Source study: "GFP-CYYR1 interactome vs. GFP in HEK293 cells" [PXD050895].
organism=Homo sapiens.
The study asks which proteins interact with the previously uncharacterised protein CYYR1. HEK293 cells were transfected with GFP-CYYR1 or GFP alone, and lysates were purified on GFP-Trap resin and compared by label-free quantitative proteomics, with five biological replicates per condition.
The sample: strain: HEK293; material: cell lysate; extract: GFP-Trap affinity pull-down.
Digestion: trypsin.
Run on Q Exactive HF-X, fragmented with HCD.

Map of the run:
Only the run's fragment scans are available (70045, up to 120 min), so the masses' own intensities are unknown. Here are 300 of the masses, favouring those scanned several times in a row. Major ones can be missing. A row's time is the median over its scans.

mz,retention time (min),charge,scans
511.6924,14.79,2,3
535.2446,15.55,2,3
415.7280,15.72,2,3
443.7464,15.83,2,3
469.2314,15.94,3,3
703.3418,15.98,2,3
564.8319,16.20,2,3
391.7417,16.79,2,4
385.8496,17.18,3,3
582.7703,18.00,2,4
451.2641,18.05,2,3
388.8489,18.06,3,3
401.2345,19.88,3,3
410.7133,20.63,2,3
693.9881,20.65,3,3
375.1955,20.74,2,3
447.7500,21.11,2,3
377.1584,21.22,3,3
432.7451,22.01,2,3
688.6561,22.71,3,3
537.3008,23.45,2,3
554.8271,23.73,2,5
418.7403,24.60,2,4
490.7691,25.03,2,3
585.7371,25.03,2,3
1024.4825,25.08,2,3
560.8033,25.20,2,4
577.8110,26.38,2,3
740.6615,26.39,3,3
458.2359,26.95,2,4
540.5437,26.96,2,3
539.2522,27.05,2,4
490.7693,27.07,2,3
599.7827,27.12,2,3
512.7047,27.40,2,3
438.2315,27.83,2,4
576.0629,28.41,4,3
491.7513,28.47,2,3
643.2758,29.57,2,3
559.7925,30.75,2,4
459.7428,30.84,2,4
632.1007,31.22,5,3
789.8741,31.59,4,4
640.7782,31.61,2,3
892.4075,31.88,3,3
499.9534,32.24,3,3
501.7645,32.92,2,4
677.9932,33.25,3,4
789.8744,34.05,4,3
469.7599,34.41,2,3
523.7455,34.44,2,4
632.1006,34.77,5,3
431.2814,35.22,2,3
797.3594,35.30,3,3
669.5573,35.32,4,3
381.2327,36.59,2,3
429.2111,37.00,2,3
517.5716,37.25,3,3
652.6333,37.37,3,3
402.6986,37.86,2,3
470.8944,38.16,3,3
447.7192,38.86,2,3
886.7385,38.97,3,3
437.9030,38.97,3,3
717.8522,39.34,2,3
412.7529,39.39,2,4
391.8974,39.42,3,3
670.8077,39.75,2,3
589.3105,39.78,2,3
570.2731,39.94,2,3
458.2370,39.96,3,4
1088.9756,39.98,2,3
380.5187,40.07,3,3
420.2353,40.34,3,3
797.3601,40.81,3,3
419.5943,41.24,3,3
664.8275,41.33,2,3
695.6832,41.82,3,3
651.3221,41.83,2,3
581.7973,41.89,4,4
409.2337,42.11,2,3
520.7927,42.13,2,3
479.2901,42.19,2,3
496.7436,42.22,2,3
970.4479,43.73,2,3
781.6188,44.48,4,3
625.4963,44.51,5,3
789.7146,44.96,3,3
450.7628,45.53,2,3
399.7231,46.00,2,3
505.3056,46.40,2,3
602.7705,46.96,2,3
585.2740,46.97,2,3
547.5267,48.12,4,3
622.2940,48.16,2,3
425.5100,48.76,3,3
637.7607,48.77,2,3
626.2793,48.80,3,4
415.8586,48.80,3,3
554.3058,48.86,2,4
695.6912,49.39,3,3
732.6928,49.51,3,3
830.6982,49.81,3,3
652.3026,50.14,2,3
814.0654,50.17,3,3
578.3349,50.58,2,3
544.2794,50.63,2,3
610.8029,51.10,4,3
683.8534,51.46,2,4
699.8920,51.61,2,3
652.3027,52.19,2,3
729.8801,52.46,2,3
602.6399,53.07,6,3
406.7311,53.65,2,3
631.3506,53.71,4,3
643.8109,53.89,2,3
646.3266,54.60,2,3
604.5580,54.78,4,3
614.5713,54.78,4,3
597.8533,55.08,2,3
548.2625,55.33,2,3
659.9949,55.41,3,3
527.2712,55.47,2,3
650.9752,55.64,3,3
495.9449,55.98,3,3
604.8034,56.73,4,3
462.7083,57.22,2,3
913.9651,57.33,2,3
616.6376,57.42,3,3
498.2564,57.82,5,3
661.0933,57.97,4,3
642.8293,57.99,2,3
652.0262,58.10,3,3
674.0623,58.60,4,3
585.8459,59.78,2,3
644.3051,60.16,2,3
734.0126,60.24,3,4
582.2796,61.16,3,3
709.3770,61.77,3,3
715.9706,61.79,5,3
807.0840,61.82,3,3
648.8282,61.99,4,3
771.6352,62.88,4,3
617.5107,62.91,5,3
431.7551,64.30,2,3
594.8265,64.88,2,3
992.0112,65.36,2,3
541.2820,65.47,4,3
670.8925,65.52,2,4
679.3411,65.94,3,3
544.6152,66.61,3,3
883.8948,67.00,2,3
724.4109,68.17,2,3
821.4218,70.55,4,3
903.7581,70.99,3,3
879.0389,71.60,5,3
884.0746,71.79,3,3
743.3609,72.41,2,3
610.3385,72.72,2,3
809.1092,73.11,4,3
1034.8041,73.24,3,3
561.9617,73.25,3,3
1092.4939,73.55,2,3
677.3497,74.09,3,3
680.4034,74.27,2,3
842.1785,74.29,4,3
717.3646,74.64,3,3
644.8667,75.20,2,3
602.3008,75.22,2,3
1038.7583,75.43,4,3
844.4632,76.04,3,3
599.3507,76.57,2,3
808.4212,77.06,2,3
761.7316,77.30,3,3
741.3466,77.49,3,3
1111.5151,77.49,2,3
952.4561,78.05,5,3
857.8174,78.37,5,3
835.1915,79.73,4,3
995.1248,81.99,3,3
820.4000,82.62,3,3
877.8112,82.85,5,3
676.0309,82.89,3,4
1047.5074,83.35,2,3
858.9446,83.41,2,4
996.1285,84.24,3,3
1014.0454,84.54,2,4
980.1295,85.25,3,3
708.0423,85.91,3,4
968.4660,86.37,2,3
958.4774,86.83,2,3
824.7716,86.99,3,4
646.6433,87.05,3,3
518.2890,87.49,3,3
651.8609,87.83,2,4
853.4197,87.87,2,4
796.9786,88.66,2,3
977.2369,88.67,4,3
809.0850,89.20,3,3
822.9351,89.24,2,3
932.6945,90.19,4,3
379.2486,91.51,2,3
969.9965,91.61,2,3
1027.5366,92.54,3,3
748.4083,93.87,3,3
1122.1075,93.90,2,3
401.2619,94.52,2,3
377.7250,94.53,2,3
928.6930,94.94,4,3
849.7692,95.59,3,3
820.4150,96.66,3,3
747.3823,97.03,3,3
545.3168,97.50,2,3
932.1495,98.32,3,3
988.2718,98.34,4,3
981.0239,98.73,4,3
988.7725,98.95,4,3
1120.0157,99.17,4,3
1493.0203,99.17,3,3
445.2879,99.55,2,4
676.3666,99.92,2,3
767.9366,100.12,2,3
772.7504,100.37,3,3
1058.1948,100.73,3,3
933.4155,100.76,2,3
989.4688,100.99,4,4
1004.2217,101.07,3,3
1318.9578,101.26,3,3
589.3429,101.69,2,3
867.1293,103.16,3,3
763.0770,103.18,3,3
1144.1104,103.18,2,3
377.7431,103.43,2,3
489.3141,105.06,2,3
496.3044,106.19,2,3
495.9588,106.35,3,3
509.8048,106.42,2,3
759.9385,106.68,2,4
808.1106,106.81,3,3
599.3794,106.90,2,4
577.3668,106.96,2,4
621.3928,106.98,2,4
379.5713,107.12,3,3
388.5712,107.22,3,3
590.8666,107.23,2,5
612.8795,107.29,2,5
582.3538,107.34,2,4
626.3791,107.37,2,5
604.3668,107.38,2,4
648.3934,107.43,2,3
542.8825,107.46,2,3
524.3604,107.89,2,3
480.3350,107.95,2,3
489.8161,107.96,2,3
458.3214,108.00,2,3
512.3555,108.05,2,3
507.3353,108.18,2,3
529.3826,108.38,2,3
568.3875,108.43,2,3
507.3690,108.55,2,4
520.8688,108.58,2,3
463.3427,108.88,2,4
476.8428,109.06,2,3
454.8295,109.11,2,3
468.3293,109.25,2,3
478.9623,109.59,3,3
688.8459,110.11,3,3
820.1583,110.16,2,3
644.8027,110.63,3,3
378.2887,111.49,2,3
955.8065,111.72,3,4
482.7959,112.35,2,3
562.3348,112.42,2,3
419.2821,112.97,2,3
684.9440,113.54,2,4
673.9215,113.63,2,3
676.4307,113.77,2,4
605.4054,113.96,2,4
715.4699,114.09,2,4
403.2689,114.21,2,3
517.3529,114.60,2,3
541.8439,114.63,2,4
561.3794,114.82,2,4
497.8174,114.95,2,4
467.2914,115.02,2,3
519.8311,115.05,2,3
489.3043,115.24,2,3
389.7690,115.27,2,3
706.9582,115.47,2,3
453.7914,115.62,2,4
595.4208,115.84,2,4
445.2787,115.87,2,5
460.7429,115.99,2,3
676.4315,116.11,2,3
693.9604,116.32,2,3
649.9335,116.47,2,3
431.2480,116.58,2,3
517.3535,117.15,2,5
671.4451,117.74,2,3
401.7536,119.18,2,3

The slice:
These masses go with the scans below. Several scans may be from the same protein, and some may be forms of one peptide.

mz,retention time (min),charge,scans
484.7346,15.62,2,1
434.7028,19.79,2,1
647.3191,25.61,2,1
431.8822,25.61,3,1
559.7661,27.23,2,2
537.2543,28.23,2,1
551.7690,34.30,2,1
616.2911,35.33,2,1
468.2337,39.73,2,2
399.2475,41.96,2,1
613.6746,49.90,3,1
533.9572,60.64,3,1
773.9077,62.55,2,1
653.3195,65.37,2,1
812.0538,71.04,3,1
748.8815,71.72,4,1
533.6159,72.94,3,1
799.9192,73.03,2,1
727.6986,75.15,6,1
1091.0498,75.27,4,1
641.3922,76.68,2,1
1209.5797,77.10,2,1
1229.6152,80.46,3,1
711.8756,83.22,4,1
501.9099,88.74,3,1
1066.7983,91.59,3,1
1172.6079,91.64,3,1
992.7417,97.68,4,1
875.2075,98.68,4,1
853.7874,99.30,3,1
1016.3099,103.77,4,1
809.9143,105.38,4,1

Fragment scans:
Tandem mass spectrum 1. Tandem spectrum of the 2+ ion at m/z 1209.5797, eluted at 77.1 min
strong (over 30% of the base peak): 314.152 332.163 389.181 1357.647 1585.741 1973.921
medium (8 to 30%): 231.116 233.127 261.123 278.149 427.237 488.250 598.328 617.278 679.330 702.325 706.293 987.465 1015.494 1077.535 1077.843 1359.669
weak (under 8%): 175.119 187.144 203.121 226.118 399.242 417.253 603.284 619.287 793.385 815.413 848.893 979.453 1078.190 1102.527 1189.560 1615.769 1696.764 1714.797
Candidates:
1. VMTIPYQPMPASSPVICAGGQDR [99%]
From: Poly(rC)-binding protein 1 (PCBP1, Q15365)
Ion assignments: 1585.74 y16+ | 389.18 internal-PYQ | 1357.65 y14+ | 314.15 b3-H2O+ | 332.16 b3+ | 1973.92 y19+ | 261.12 internal-PY | 987.47 y19++ | 427.24 b4-H2O+ | 231.12 b2+ | 1015.49 y10+ | 233.13 internal-PY-CO | 617.28 internal-PYQPM | 706.29 y7+ | 679.33 y14++ | 1189.56 y12+ | 815.41 b7-H2O+ | 175.12 y1+ | 1102.53 y11+ | 848.89 y17-NH3++ | 203.12 a2+ | 226.12 internal-QP | 1696.76 y17-NH3+ | 603.28 y6+

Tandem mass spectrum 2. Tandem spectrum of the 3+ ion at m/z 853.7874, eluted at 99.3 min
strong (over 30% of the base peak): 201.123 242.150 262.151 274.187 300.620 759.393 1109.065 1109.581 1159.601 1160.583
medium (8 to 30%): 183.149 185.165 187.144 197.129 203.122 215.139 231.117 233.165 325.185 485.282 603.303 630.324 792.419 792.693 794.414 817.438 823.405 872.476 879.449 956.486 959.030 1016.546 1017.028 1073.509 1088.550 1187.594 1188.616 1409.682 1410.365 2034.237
Candidates:
1. AAVTGQDEAIRFLVSELGVDVDVR [90%]
From: Ankyrin repeat domain-containing protein 16 (ANKRD16, Q6P6B7)
Ion assignments: 759.39 y7+ | 274.19 y2+ | 1159.60 y21++ | 242.15 b3+ | 1109.07 y20++ | 201.12 internal-VT | 1088.55 y10+ | 325.19 b4-H2O+ | 872.48 y8+ | 1016.55 y18++ | 603.30 y5+ | 630.32 b12++ | 956.49 b10+ | 959.03 y17++

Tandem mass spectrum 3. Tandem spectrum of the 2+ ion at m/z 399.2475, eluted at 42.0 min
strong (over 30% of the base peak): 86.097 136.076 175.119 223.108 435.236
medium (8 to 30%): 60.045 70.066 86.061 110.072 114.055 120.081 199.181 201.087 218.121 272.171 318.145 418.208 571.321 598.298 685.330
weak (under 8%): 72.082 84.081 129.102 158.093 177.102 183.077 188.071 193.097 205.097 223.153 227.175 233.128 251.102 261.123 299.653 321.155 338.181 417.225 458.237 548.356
Candidates:
1. LLIGEPR [95%]
From: Cleavage stimulation factor subunit 2 tau variant (CSTF2T, Q9H0L4)
Ion assignments: 86.10 imm L/I | 175.12 y1+ | 199.18 a2+ | 70.07 imm P | 571.32 y5+ | 272.17 y2+ | 227.18 b2+ | 458.24 y4+ | 158.09 y1-NH3+

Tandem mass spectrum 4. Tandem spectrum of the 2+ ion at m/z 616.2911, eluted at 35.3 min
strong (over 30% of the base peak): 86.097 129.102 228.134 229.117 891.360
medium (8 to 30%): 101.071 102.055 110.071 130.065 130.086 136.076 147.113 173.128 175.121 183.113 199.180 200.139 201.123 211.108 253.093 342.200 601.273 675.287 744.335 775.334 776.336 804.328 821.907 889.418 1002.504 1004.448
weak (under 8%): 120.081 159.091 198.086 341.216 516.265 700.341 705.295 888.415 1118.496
Candidates:
1. INISEGNCPER [99%]
From: Poly(rC)-binding protein 1 (PCBP1, Q15365) (or a close relative)
Ion assignments: 86.10 imm L/I | 228.13 b2+ | 891.36 y8+ | 1004.45 y9+ | 200.14 a2+ | 201.12 internal-IS | 675.29 y6+ | 804.33 y7+ | 175.12 y1+ | 211.11 b2-NH3+ | 183.11 internal-IS-H2O | 102.06 imm E | 173.13 internal-IS-CO | 1118.50 y10+ | 341.22 b3+

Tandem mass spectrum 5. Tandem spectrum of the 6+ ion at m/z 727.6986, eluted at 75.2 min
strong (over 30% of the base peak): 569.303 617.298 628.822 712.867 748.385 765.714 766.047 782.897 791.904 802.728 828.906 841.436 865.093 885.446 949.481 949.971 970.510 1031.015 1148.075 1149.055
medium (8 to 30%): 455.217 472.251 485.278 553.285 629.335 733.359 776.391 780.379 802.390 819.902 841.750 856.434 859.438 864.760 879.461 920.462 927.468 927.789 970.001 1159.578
Candidates:
1. VLTHFFEREPPAASWAVQPHYQLPTAFRAEWEPPEAR [90%]
From: Xaa-Arg dipeptidase (PM20D2, Q8IYS1)
Ion assignments: 841.44 y21+++ | 828.91 y14++ | 766.05 y19+++ iso1 | 569.30 y5+ | 712.87 b12++ | 865.09 y22+++ | 791.90 b14++ | 748.39 b13++ | 782.90 b14-H2O++ | 1148.08 y19++ | 628.82 b10++ | 765.71 y19+++ | 970.51 b17++ iso1 | 1031.02 y17++ | 949.48 y16++ | 885.45 y15++ | 733.36 y18+++ | 472.25 y4+ | 780.38 y13++ | 920.46 b16++ | 819.90 y14-H2O++ | 856.43 b7-H2O+ | 970.00 b17++ | 1159.58 b9+ | 455.22 y4-NH3+ | 864.76 b22+++

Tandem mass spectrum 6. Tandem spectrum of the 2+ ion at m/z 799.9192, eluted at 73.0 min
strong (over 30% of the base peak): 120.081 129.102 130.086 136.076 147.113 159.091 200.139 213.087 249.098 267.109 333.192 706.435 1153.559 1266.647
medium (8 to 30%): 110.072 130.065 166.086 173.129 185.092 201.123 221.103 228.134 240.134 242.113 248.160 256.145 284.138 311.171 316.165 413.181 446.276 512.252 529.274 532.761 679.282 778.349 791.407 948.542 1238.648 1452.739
Candidates:
1. SGRIDVYGFSALWK [90%]
From: Peflin (PEF1, Q9UBV8)
Ion assignments: 159.09 imm W | 129.10 y1-H2O+ | 333.19 y2+ | 136.08 imm Y | 1266.65 b12+ | 147.11 y1+ | 130.09 y1-NH3+ | 1153.56 b11+ | 120.08 imm F | 1238.65 a12+ | 284.14 b3-NH3+ | 529.27 b5+ | 532.76 b10-H2O++ | 512.25 b5-NH3+ | 791.41 b7+ | 1452.74 b13+ | 446.28 y3+ | 316.17 y2-NH3+

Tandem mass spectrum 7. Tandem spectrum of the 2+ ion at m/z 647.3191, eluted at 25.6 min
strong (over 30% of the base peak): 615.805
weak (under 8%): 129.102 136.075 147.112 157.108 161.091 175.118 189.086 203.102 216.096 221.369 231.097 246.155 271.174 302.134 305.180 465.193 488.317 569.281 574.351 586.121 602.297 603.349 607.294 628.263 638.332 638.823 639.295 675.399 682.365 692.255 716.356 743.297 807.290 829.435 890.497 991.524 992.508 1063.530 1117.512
Candidates:
1. TEAYLPDDKNK [99%]
From: Protein transport protein Sec16A (SEC16A, O15027)
Ion assignments: 716.36 y6+ | 231.10 b2+ | 302.13 b3+ | 203.10 a2+ | 129.10 y1-H2O+ | 1063.53 y9+ | 829.44 y7+ | 992.51 y8+ | 147.11 y1+ | 136.08 imm Y | 465.19 b4+

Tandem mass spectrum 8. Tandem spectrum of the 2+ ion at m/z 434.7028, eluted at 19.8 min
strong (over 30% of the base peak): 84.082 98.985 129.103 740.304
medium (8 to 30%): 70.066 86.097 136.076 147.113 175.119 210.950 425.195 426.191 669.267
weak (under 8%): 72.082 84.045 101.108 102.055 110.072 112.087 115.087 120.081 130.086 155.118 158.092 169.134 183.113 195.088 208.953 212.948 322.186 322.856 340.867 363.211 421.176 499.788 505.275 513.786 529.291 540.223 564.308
Candidates:
1. KAEDCFR [99%]
From: Xaa-Arg dipeptidase (PM20D2, Q8IYS1)
Ion assignments: 84.08 imm K-NH3 | 740.30 y6+ | 175.12 y1+ | 669.27 y5+ | 426.19 p-NH3++ | 425.20 y3+ | 540.22 y4+ | 120.08 imm F | 102.06 imm E | 101.11 a1+ | 112.09 imm R-NH3 | 183.11 b2-NH3+ | 84.05 imm E-H2O | 158.09 y1-NH3+ | 322.19 y2+

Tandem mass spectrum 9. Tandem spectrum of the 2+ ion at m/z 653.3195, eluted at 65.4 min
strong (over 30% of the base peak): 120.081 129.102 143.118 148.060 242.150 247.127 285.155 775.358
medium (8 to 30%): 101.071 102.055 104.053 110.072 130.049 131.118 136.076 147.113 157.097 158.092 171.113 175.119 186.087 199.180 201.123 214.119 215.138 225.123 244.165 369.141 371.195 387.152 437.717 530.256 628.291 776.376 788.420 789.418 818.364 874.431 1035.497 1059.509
Candidates:
1. LQEEQFVNAVE [99%]
From: Xaa-Arg dipeptidase (PM20D2, Q8IYS1)
Ion assignments: 148.06 y1+ | 120.08 imm F | 247.13 y2+ | 242.15 b2+ | 143.12 internal-AV-CO | 775.36 b6+ | 285.16 internal-VNA | 171.11 internal-AV | 1059.51 b9+ | 102.06 imm E | 186.09 internal-NA | 130.05 y1-H2O+ | 214.12 internal-VN | 874.43 b7+ | 628.29 b5+ | 371.20 b3+ | 101.07 imm Q | 387.15 internal-QEE | 158.09 internal-NA-CO | 369.14 internal-QEE-H2O | 225.12 b2-NH3+

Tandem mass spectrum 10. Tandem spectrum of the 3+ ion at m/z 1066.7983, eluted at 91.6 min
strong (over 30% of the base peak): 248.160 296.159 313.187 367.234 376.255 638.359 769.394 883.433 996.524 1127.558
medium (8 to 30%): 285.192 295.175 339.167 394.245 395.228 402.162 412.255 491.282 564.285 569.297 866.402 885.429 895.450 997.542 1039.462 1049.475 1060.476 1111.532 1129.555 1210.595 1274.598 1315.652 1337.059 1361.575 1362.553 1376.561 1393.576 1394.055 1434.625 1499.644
Candidates:
1. (pyro)-QALVNCNW(ox)SSFNDETCLM(ox)MINMFDKTK [55%]
2. (pyro)-QALVNCNWSSFNDETCLM(ox)M(ox)INMFDKTK [35%]
These differ only in where the modification sits.
From: Peflin (PEF1, Q9UBV8)
Ion assignments (best match): 883.43 y7+ | 376.26 y3+ | 1127.56 y9+ | 996.52 y8+ | 638.36 y5+ | 296.16 b3+ | 248.16 y2+ | 769.39 y6+ | 367.23 a4+ | 1274.60 y10+ | 491.28 y4+ | 1394.06 y23-NH3++ | 1210.60 y10-CH4SO+ | 1393.58 y23-H2O++ | 395.23 b4+ | 1337.06 y22-NH3++ | 866.40 y7-NH3+ | 1499.64 y25-H2O++ | 564.29 y9++

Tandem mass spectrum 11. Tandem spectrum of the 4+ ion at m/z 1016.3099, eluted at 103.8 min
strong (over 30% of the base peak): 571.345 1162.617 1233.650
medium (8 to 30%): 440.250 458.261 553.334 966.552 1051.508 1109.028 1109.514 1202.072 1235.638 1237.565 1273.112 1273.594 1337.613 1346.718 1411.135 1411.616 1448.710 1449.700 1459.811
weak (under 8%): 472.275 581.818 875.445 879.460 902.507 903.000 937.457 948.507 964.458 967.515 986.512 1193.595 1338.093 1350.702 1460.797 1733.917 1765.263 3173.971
Candidates: unidentified

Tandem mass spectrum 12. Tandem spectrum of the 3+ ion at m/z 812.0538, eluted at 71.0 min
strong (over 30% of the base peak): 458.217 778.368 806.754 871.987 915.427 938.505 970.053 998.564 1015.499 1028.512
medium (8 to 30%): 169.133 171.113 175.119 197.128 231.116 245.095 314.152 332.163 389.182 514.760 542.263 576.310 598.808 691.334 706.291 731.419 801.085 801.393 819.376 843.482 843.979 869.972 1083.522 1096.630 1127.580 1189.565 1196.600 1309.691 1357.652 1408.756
Relative to scan 1, this peptide measures about 15.99 Da heavier. The peaks in common include that scan's b2+, b3+, y1+, y7+, y10+, y12+ and y14+.
Candidates:
1. VMTIPYQPM(ox)PASSPVICAGGQDR [90%]
From: Poly(rC)-binding protein 1 (PCBP1, Q15365)
Ion assignments: 1015.50 y10+ | 314.15 b3-H2O+ | 706.29 y7+ | 1357.65 y14+ | 819.38 y8+ | 175.12 y1+ | 332.16 b3+ | 231.12 b2+ | 1189.57 y12+
Likely interfering peptide: EFGNLHNTVALLVLHSDVSSQR (3+, m/z 812.76): 576.31 y5+ | 691.33 y6+ | 778.37 y7+ | 915.43 y8+ | 1028.51 y9+ | 1083.52 b10+ | 1127.58 y10+ | 1196.60 b11+ | 1309.69 b12+ | 1408.76 b13+

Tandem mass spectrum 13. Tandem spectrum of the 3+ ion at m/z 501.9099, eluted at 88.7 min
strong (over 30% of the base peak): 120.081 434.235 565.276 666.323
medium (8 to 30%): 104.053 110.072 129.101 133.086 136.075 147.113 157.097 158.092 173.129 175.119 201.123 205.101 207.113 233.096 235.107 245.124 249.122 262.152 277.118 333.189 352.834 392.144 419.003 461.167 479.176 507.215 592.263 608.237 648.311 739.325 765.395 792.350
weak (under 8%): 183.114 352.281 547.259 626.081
Candidates:
1. LSFEDFVTMTASR [99%]
From: Peflin (PEF1, Q9UBV8)
Ion assignments: 120.08 imm F | 666.32 y6+ | 434.24 y4+ | 565.28 y5+ | 175.12 y1+ | 333.19 y3+ | 392.14 internal-FED | 205.10 internal-TM-CO | 201.12 b2+ | 173.13 a2+ | 104.05 imm M | 235.11 internal-SF | 648.31 y6-H2O+ | 207.11 internal-SF-CO | 479.18 internal-SFED | 277.12 internal-FE | 592.26 b5+ | 262.15 y2+ | 249.12 internal-FE-CO | 233.10 internal-TM | 158.09 y1-NH3+ | 739.33 b6+ | 765.40 y7+ | 245.12 y2-NH3+ | 183.11 b2-H2O+

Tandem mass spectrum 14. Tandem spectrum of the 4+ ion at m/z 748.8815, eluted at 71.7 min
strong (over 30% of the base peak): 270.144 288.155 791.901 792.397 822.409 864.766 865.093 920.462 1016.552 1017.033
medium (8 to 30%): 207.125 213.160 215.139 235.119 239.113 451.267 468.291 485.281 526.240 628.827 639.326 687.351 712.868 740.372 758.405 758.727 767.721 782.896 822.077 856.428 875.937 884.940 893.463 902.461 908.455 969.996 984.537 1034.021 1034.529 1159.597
Relative to scan 5, the neutral mass is about 1368.65 Da lighter. The peaks in common include scan 5's b9+, b10++, b12++, b14++, b16++, b17++ and b22+++.
Candidates:
1. VLTHFFEREPPAASWAVQPHYQLPTA [99%]
From: Xaa-Arg dipeptidase (PM20D2, Q8IYS1)
Ion assignments: 288.16 y3+ | 865.09 b22+++ iso1 | 864.77 b22+++ | 792.40 b14++ iso1 | 920.46 b16++ | 791.90 b14++ | 270.14 y3-H2O+ | 822.41 b21+++ iso1 | 639.33 internal-PHYQL | 902.46 b23+++ | 526.24 internal-QPHY | 1034.53 b18++ iso1 | 782.90 b14-H2O++ | 970.00 b17++ | 856.43 b7-H2O+ | 207.13 internal-PH-CO | 213.16 b2+ | 712.87 b12++ | 908.46 y8-H2O+ | 1159.60 b9+ | 1034.02 b18++ | 767.72 b20+++ | 235.12 internal-PH | 215.14 internal-LT | 822.08 b21+++ | 628.83 b10++ | 884.94 b15++ | 875.94 b15-H2O++ | 451.27 b4+ | 740.37 y13-H2O++ | 239.11 internal-TH

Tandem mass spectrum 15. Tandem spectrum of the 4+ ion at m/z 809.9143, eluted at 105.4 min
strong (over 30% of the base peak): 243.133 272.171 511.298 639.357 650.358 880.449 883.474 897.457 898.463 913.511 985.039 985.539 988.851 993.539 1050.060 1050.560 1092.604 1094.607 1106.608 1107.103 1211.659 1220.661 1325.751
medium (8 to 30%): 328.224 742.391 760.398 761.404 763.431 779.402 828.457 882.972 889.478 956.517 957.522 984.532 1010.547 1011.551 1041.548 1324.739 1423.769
Candidates:
1. SANPAMQLDRFIQVCTQLQVLTEAFREK [90%]
From: Peflin (PEF1, Q9UBV8)
Ion assignments: 1050.56 y27+++ | 993.54 y8+ | 880.45 y7+ | 1092.60 y9+ | 988.85 y25+++ | 883.47 y15++ iso1 | 1220.66 y10+ | 650.36 y5+ | 761.40 y6-H2O+ | 779.40 y6+ | 882.97 y15++ | 956.52 y24+++

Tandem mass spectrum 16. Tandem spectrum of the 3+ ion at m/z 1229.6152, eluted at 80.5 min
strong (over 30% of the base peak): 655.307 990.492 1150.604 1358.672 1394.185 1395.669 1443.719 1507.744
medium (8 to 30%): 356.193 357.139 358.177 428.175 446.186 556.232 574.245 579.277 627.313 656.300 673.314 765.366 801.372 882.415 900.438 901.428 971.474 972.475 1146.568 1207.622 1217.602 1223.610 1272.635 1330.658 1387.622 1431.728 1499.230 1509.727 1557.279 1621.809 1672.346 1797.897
Candidates:
1. ESTGAQVQVAGDMLPNSTERAITIAGVPQSVTECVK [90%]
From: Poly(rC)-binding protein 1 (PCBP1, Q15365)
Ion assignments: 990.49 y9+ | 1150.60 y22++ | 1394.19 y27++ | 1358.67 y26++ | 1507.74 y29++ | 1443.72 y28++ | 655.31 b7-H2O+ | 673.31 b7+ | 1146.57 y11+ | 556.23 b6-H2O+ | 1499.23 y29-NH3++ | 1431.73 y14+ | 428.18 b5-H2O+ | 1217.60 y12+ | 900.44 b9+ | 1557.28 y30++ | 574.25 b6+ | 1272.64 y24++ | 801.37 b8+ | 357.14 b4-H2O+ | 579.28 y5+ | 1223.61 p-H2O+++ | 882.42 b9-H2O+ | 1387.62 b14+ | 972.48 y9-H2O+ | 765.37 y7+ | 356.19 internal-QVQ | 656.30 b7-NH3+ | 446.19 b5+ | 971.47 b10+

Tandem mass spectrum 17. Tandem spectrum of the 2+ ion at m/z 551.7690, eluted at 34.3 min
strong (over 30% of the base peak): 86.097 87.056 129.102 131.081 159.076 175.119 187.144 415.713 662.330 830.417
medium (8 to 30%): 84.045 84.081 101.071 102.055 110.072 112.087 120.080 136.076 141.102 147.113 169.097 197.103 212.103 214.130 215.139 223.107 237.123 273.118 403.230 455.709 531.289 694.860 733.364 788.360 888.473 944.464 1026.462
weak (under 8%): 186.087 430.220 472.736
Candidates:
1. SANPAMQLDR [99%]
From: Peflin (PEF1, Q9UBV8)
Ion assignments: 87.06 imm N | 830.42 y7+ | 415.71 y7++ | 131.08 a2+ | 86.10 imm L/I | 159.08 b2+ | 175.12 y1+ | 662.33 y5+ | 733.36 y6+ | 531.29 y4+ | 169.10 internal-PA | 273.12 b3+ | 403.23 y3+ | 212.10 internal-NP | 944.46 y8+ | 101.07 imm Q | 141.10 internal-PA-CO | 84.05 imm Q-NH3 | 112.09 imm R-NH3 | 186.09 internal-AN | 472.74 y8++

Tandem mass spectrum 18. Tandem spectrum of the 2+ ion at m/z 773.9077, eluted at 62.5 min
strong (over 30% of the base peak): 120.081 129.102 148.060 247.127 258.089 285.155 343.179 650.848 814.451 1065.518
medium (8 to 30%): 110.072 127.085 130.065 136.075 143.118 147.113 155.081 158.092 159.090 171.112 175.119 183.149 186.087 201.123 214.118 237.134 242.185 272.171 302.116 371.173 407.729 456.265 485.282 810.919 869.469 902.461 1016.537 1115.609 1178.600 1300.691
Compared with scan 9, this peptide measures about 241.18 Da heavier. Shared peaks include that scan's y1+ and y2+. Moved by the same mass: scan 9's b5+ to 869.47 (b7+ here), b6+ to 1016.54 (b8+ here), b7+ to 1115.61 (b9+ here), b9+ to 1300.69 (b11+ here).
Candidates:
1. LKLQEEQFVNAVE [99%]
From: Xaa-Arg dipeptidase (PM20D2, Q8IYS1)
Ion assignments: 120.08 imm F | 247.13 y2+ | 148.06 y1+ | 285.16 internal-VNA | 650.85 b11++ | 1016.54 b8+ | 242.19 b2+ | 869.47 b7+ | 1300.69 b11+ | 1115.61 b9+
Likely interfering peptide: GPCIIYNEDNGIIK (2+, m/z 774.89): 147.11 y1+ | 155.08 b2+ | 258.09 b3+ | 371.17 b4+ | 902.46 y8+ | 1065.52 y9+ | 1178.60 y10+

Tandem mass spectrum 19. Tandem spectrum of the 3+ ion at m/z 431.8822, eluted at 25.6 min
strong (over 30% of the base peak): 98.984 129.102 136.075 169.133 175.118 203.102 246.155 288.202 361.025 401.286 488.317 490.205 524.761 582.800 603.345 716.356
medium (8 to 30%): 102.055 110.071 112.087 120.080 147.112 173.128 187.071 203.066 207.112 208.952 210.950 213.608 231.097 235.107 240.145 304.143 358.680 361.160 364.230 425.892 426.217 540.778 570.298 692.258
Same neutral mass as scan 7, at another charge and at about the same time. Recurring here: scan 7's b2+, y1+ and y6+.
Candidates:
1. TEAYLPDDKNK [90%]
From: Protein transport protein Sec16A (SEC16A, O15027)
Ion assignments: 129.10 y1-H2O+ | 203.10 a2+ | 716.36 y6+ | 136.08 imm Y | 147.11 y1+ | 231.10 b2+ | 102.06 imm E | 358.68 y6++
Likely interfering peptide: RM(ox)GESDDSILR (3+, m/z 432.21): 175.12 y1+ | 288.20 y2+ | 304.14 b2+ | 401.29 y3+ | 488.32 y4+ | 490.21 b4+ | 603.35 y5+

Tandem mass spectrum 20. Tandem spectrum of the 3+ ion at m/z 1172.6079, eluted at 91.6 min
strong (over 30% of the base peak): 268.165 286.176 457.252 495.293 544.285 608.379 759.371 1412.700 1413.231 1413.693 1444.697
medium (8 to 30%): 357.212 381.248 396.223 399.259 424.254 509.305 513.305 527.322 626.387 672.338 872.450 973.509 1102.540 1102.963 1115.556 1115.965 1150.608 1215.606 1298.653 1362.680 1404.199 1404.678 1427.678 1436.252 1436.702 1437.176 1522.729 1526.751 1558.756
Candidates:
1. AITIAGVPQSVTECVKQICLVM(ox)LETLSQSPQGR [90%]
From: Poly(rC)-binding protein 1 (PCBP1, Q15365)
Ion assignments: 1444.70 y13-NH3+ | 759.37 y7+ | 608.38 b7-H2O+ | 544.29 y5+ | 457.25 y4+ | 286.18 b3+ | 268.17 b3-H2O+ | 973.51 y9+ | 1102.54 y10+ | 1436.70 y26-H2O++ | 1362.68 y12+ | 509.31 b6-H2O+ | 381.25 b4-H2O+ | 527.32 b6+ | 626.39 b7+ | 872.45 y8+ | 672.34 y6+ | 399.26 b4+

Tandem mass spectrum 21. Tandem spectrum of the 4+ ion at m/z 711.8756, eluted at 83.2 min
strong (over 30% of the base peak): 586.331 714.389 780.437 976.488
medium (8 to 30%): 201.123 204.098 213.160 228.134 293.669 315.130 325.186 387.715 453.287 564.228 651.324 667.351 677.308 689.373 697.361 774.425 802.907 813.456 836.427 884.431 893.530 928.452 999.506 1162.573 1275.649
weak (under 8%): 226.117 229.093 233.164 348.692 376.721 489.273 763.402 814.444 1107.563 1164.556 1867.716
Candidates:
1. NGGVKPNIIPSYSELIYYFRAPSMK [90%]
From: Xaa-Arg dipeptidase (PM20D2, Q8IYS1)
Ion assignments: 780.44 b8+ | 976.49 y16++ | 1162.57 y9+ | 667.35 b7+ | 325.19 internal-PNI | 651.32 y16+++ | 999.51 y8+ | 677.31 internal-PSYSEL | 1275.65 y10+ | 689.37 y6+ | 893.53 b9+ | 564.23 internal-PSYSE | 802.91 y13++ | 884.43 y14++ | 763.40 b8-NH3+ | 229.09 b3+

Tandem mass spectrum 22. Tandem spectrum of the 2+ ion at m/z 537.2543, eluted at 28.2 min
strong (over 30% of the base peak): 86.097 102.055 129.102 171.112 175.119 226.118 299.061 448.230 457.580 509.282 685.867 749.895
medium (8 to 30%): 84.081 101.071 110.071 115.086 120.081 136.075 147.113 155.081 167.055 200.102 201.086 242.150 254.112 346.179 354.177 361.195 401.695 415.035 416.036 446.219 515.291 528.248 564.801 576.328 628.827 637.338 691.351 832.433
Candidates:
1. (pyro)-QAAEDKSWR [99%]
From: Serine/threonine-protein phosphatase 2A 65 kDa regulatory subunit A alpha isoform (PPP2R1A, P30153) (or a close relative)
Ion assignments: 175.12 y1+ | 448.23 y3+ | 226.12 a3+ | 102.06 imm E | 691.35 y5+ | 84.08 imm K-NH3 | 528.25 p-H2O++ | 576.33 y4+ | 346.18 y5++ | 401.70 y6-H2O++ | 446.22 y7++ | 101.07 imm Q | 254.11 b3+ | 361.20 y2+ | 155.08 a2+

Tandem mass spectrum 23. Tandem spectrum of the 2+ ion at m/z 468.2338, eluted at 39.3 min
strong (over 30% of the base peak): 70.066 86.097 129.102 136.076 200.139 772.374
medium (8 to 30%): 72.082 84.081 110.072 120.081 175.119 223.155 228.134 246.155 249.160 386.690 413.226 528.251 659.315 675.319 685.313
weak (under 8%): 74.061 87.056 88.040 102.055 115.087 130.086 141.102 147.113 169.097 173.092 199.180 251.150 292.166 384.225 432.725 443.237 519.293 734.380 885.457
Candidates: no reliable match
Some peaks fit a peptide that may have been co-isolated: YKNILPFDHTR (3+, m/z 468.59): 175.12 y1+ | 292.17 b2+ | 413.23 y3+ | 519.29 b4+ | 528.25 y4+ | 675.32 y5+ | 772.37 y6+ | 885.46 y7+

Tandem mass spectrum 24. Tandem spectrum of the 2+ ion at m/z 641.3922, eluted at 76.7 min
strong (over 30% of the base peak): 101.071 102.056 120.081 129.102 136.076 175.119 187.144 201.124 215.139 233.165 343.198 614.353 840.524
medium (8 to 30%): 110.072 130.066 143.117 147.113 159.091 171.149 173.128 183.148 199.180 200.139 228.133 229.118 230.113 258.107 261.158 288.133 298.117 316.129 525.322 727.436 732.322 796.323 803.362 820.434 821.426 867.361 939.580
Candidates:
1. TLQVLLPDLAAK [99%]
From: Serine/threonine-protein kinase ATR (ATR, Q13535)
Ion assignments: 129.10 y1-H2O+ | 101.07 imm Q | 187.14 a2+ | 614.35 y6+ | 215.14 b2+ | 840.52 y8+ | 343.20 b3+ | 201.12 y2-NH3+ | 727.44 y7+ | 147.11 y1+ | 200.14 y2-H2O+ | 525.32 y10-H2O++

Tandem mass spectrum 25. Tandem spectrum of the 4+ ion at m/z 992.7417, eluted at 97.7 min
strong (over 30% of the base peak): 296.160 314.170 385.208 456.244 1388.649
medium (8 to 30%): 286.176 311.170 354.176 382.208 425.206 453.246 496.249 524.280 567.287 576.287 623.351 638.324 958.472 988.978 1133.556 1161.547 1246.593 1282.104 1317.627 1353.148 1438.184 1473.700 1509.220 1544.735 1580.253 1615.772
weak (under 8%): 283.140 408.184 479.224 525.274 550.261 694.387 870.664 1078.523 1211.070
Candidates: unknown

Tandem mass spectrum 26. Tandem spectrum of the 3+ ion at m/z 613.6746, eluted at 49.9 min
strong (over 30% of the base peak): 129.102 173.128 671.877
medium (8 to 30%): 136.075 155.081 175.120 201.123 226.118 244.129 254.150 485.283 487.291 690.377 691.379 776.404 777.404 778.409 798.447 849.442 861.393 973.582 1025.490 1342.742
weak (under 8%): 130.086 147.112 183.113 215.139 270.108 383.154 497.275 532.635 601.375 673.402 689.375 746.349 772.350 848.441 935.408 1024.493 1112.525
Candidates:
1. KDPGVPNSAPFKEALLR [90%]
From: Guanine nucleotide-binding protein-like 3 (GNL3, Q9BVP2)
Ion assignments: 671.88 y12++ | 798.45 y15++ | 973.58 y8+ | 487.29 y8++ | 777.40 b8-H2O+ | 244.13 b2+ | 226.12 b2-H2O+ | 175.12 y1+ | 1342.74 y12+ | 776.40 b15++ | 254.15 internal-PGV | 497.28 b5+ | 270.11 internal-DPG | 532.64 y15+++ | 848.44 b9-H2O+ | 601.38 y5+

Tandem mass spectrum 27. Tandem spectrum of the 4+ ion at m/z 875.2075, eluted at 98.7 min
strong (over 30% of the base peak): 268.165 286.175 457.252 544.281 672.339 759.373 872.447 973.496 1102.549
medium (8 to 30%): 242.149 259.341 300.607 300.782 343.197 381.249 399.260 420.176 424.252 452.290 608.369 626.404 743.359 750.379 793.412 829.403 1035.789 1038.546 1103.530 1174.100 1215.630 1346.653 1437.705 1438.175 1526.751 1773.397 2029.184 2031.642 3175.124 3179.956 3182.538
Candidates: not identified

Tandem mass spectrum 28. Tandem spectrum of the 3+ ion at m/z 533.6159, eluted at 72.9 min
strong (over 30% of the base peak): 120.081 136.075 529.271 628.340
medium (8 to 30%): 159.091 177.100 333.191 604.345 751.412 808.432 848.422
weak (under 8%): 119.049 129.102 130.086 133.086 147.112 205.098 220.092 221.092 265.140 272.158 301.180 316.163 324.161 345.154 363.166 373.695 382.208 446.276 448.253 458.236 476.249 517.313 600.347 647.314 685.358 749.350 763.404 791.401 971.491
Same neutral mass as scan 6, in a different charge state and at about the same time. The peaks in common include that scan's b5+, b7+, y1+, y2+ and y3+.
Candidates:
1. SGRIDVYGFSALWK [99%]
From: Peflin (PEF1, Q9UBV8)
Ion assignments: 136.08 imm Y | 529.27 b5+ | 628.34 b6+ | 120.08 imm F | 808.43 y7+ | 333.19 y2+ | 604.35 y5+ | 848.42 b8+ | 159.09 imm W | 177.10 internal-GF-CO | 751.41 y6+ | 517.31 y4+ | 791.40 b7+ | 147.11 y1+ | 446.28 y3+ | 129.10 y1-H2O+ | 265.14 b5++ | 971.49 y8+ | 221.09 internal-YG | 600.35 a6+ | 130.09 y1-NH3+ | 272.16 internal-SAL | 363.17 internal-GFSA | 458.24 internal-SALW | 763.40 a7+ | 205.10 internal-GF | 316.16 y2-NH3+

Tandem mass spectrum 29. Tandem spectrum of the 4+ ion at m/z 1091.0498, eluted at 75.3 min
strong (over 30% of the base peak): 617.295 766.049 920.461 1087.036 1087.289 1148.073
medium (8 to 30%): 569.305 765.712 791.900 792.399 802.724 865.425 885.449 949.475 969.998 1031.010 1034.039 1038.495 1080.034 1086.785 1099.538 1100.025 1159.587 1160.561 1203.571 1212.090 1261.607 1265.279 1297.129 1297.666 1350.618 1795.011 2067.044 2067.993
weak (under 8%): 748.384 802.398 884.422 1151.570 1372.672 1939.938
Same neutral mass as scan 5, in a different charge state and at about the same time. The peaks in common include that scan's b16++, b17++, y5+, y15++, y16++, y17++, y19++ and y19+++.
Candidates:
1. VLTHFFEREPPAASWAVQPHYQLPTAFRAEWEPPEAR [90%]
From: Xaa-Arg dipeptidase (PM20D2, Q8IYS1)
Ion assignments: 1148.07 y19++ | 1087.29 p-NH3++++ iso2 | 920.46 b16++ | 766.05 y19+++ iso1 | 1087.04 p-NH3++++ iso1 | 569.31 y5+ | 765.71 y19+++ | 1212.09 y20++ | 970.00 b17++ | 885.45 y15++ | 1086.79 p-NH3++++ | 1099.54 y18++ | 1031.01 y17++ | 792.40 b14++ iso1 | 1203.57 y20-NH3++ | 791.90 b14++ | 949.48 y16++ | 2067.04 b18+ | 1159.59 b9+ | 884.42 y7+ | 1372.67 b35+++ | 748.38 b13++

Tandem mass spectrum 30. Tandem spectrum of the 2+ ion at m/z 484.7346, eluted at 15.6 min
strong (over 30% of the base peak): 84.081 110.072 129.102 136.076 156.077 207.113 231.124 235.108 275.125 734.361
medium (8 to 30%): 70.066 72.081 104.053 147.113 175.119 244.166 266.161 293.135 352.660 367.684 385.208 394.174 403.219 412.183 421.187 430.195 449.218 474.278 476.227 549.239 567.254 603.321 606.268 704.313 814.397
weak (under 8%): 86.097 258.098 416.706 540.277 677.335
Candidates:
1. AYMENGRK [99%]
From: Xaa-Arg dipeptidase (PM20D2, Q8IYS1)
Ion assignments: 207.11 a2+ | 734.36 y6+ | 136.08 imm Y | 129.10 y1-H2O+ | 84.08 imm K-NH3 | 235.11 b2+ | 603.32 y5+ | 367.68 y6++ | 104.05 imm M | 449.22 y7++ | 474.28 y4+ | 147.11 y1+

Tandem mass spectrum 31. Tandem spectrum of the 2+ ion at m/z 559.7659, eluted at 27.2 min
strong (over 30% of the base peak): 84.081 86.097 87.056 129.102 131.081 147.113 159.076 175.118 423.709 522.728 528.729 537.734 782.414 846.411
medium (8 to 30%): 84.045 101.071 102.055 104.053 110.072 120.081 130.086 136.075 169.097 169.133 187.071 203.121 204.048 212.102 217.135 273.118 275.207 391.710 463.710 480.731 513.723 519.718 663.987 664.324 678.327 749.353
Compared with scan 17, the neutral mass is about 15.99 Da heavier. The peaks in common include that scan's b2+, b3+ and y1+. Shifted by that mass, divided by the ion's charge: scan 17's y5+ to 678.33, y6+ to 749.35, y7+ to 846.41, y7++ to 423.71, y8++ to 480.73.
Candidates:
1. SANPAM(ox)QLDR [99%]
From: Peflin (PEF1, Q9UBV8)
Ion assignments: 87.06 imm N | 423.71 y7++ | 131.08 a2+ | 846.41 y7+ | 159.08 b2+ | 175.12 y1+ | 86.10 imm L/I | 782.41 y7-CH4SO+ | 104.05 imm M | 678.33 y5+ | 391.71 y7-CH4SO++ | 84.05 imm Q-NH3 | 480.73 y8++ | 749.35 y6+ | 273.12 b3+ | 101.07 imm Q

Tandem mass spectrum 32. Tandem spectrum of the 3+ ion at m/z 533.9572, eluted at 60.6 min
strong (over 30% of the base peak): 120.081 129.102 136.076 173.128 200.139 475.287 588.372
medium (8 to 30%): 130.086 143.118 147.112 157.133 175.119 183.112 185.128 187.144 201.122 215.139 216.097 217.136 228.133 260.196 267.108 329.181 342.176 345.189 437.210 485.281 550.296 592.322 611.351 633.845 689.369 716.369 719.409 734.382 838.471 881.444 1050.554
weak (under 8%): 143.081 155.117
Candidates:
1. IAVHEPSFMISQLK [99%]
From: Stromal interaction molecule 2 (STIM2, Q9P246)
Ion assignments: 120.08 imm F | 129.10 y1-H2O+ | 475.29 y4+ | 588.37 y5+ | 173.13 internal-IS-CO | 719.41 y6+ | 550.30 b5+ | 147.11 y1+ | 881.44 b8+ | 201.12 internal-IS | 260.20 y2+ | 157.13 a2+ | 185.13 b2+ | 130.09 y1-NH3+ | 267.11 internal-HE | 734.38 b7+ | 216.10 internal-SQ | 716.37 b7-H2O+ | 183.11 internal-IS-H2O | 437.21 internal-AVHE | 1050.55 y9+ | 329.18 internal-ISQ

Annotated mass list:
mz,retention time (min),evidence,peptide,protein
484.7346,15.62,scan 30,AYMENGRK,PM20D2
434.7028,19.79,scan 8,KAEDCFR,PM20D2
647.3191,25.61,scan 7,TEAYLPDDKNK,SEC16A
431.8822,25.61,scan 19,TEAYLPDDKNK,SEC16A
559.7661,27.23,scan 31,SANPAM(ox)QLDR,PEF1
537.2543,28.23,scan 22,(pyro)-QAAEDKSWR,PPP2R1A (or a close relative)
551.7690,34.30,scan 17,SANPAMQLDR,PEF1
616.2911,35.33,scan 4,INISEGNCPER,PCBP1 (or a close relative)
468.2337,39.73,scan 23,unknown,-
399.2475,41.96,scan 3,LLIGEPR,CSTF2T
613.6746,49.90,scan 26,KDPGVPNSAPFKEALLR,GNL3
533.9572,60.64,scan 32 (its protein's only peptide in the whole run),IAVHEPSFMISQLK,STIM2 (rests on one peptide)
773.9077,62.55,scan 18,LKLQEEQFVNAVE,PM20D2
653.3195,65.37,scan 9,LQEEQFVNAVE,PM20D2
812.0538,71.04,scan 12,VMTIPYQPM(ox)PASSPVICAGGQDR,PCBP1
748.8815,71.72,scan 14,VLTHFFEREPPAASWAVQPHYQLPTA,PM20D2
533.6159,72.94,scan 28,SGRIDVYGFSALWK,PEF1
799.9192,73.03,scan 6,SGRIDVYGFSALWK,PEF1
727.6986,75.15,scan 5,VLTHFFEREPPAASWAVQPHYQLPTAFRAEWEPPEAR,PM20D2
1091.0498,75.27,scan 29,VLTHFFEREPPAASWAVQPHYQLPTAFRAEWEPPEAR,PM20D2
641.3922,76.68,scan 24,TLQVLLPDLAAK,ATR
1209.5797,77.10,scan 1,VMTIPYQPMPASSPVICAGGQDR,PCBP1
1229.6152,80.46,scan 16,ESTGAQVQVAGDMLPNSTERAITIAGVPQSVTECVK,PCBP1
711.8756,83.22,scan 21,NGGVKPNIIPSYSELIYYFRAPSMK,PM20D2
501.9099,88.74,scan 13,LSFEDFVTMTASR,PEF1
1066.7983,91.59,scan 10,(pyro)-QALVNCNW(ox)SSFNDETCLM(ox)MINMFDKTK (site uncertain),PEF1
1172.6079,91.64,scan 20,AITIAGVPQSVTECVKQICLVM(ox)LETLSQSPQGR,PCBP1
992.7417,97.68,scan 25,unknown,-
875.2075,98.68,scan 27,unknown,-
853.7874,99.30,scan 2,AAVTGQDEAIRFLVSELGVDVDVR,ANKRD16
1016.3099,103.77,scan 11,unknown,-
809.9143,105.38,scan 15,SANPAMQLDRFIQVCTQLQVLTEAFREK,PEF1

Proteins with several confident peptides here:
- Scans 1, 4, 12, 16 and 20: 4 peptides of Poly(rC)-binding protein 1 (PCBP1, Q15365). These scans cover residues 47-57 and 125-200 of its 356 residues. 1 of the peptides could also come from a close relative.
- Scans 5, 8, 9, 14, 18, 21, 29 and 30: 7 peptides of Xaa-Arg dipeptidase (PM20D2, Q8IYS1). These scans cover residues 61-97, 257-281, 289-295, 326-333 and 424-436 of its 436 residues.
- Scans 6, 10, 13, 15, 17, 28 and 31: 5 peptides of Peflin (PEF1, Q9UBV8). These scans cover residues 141-181, 233-260 and 270-282 of its 284 residues.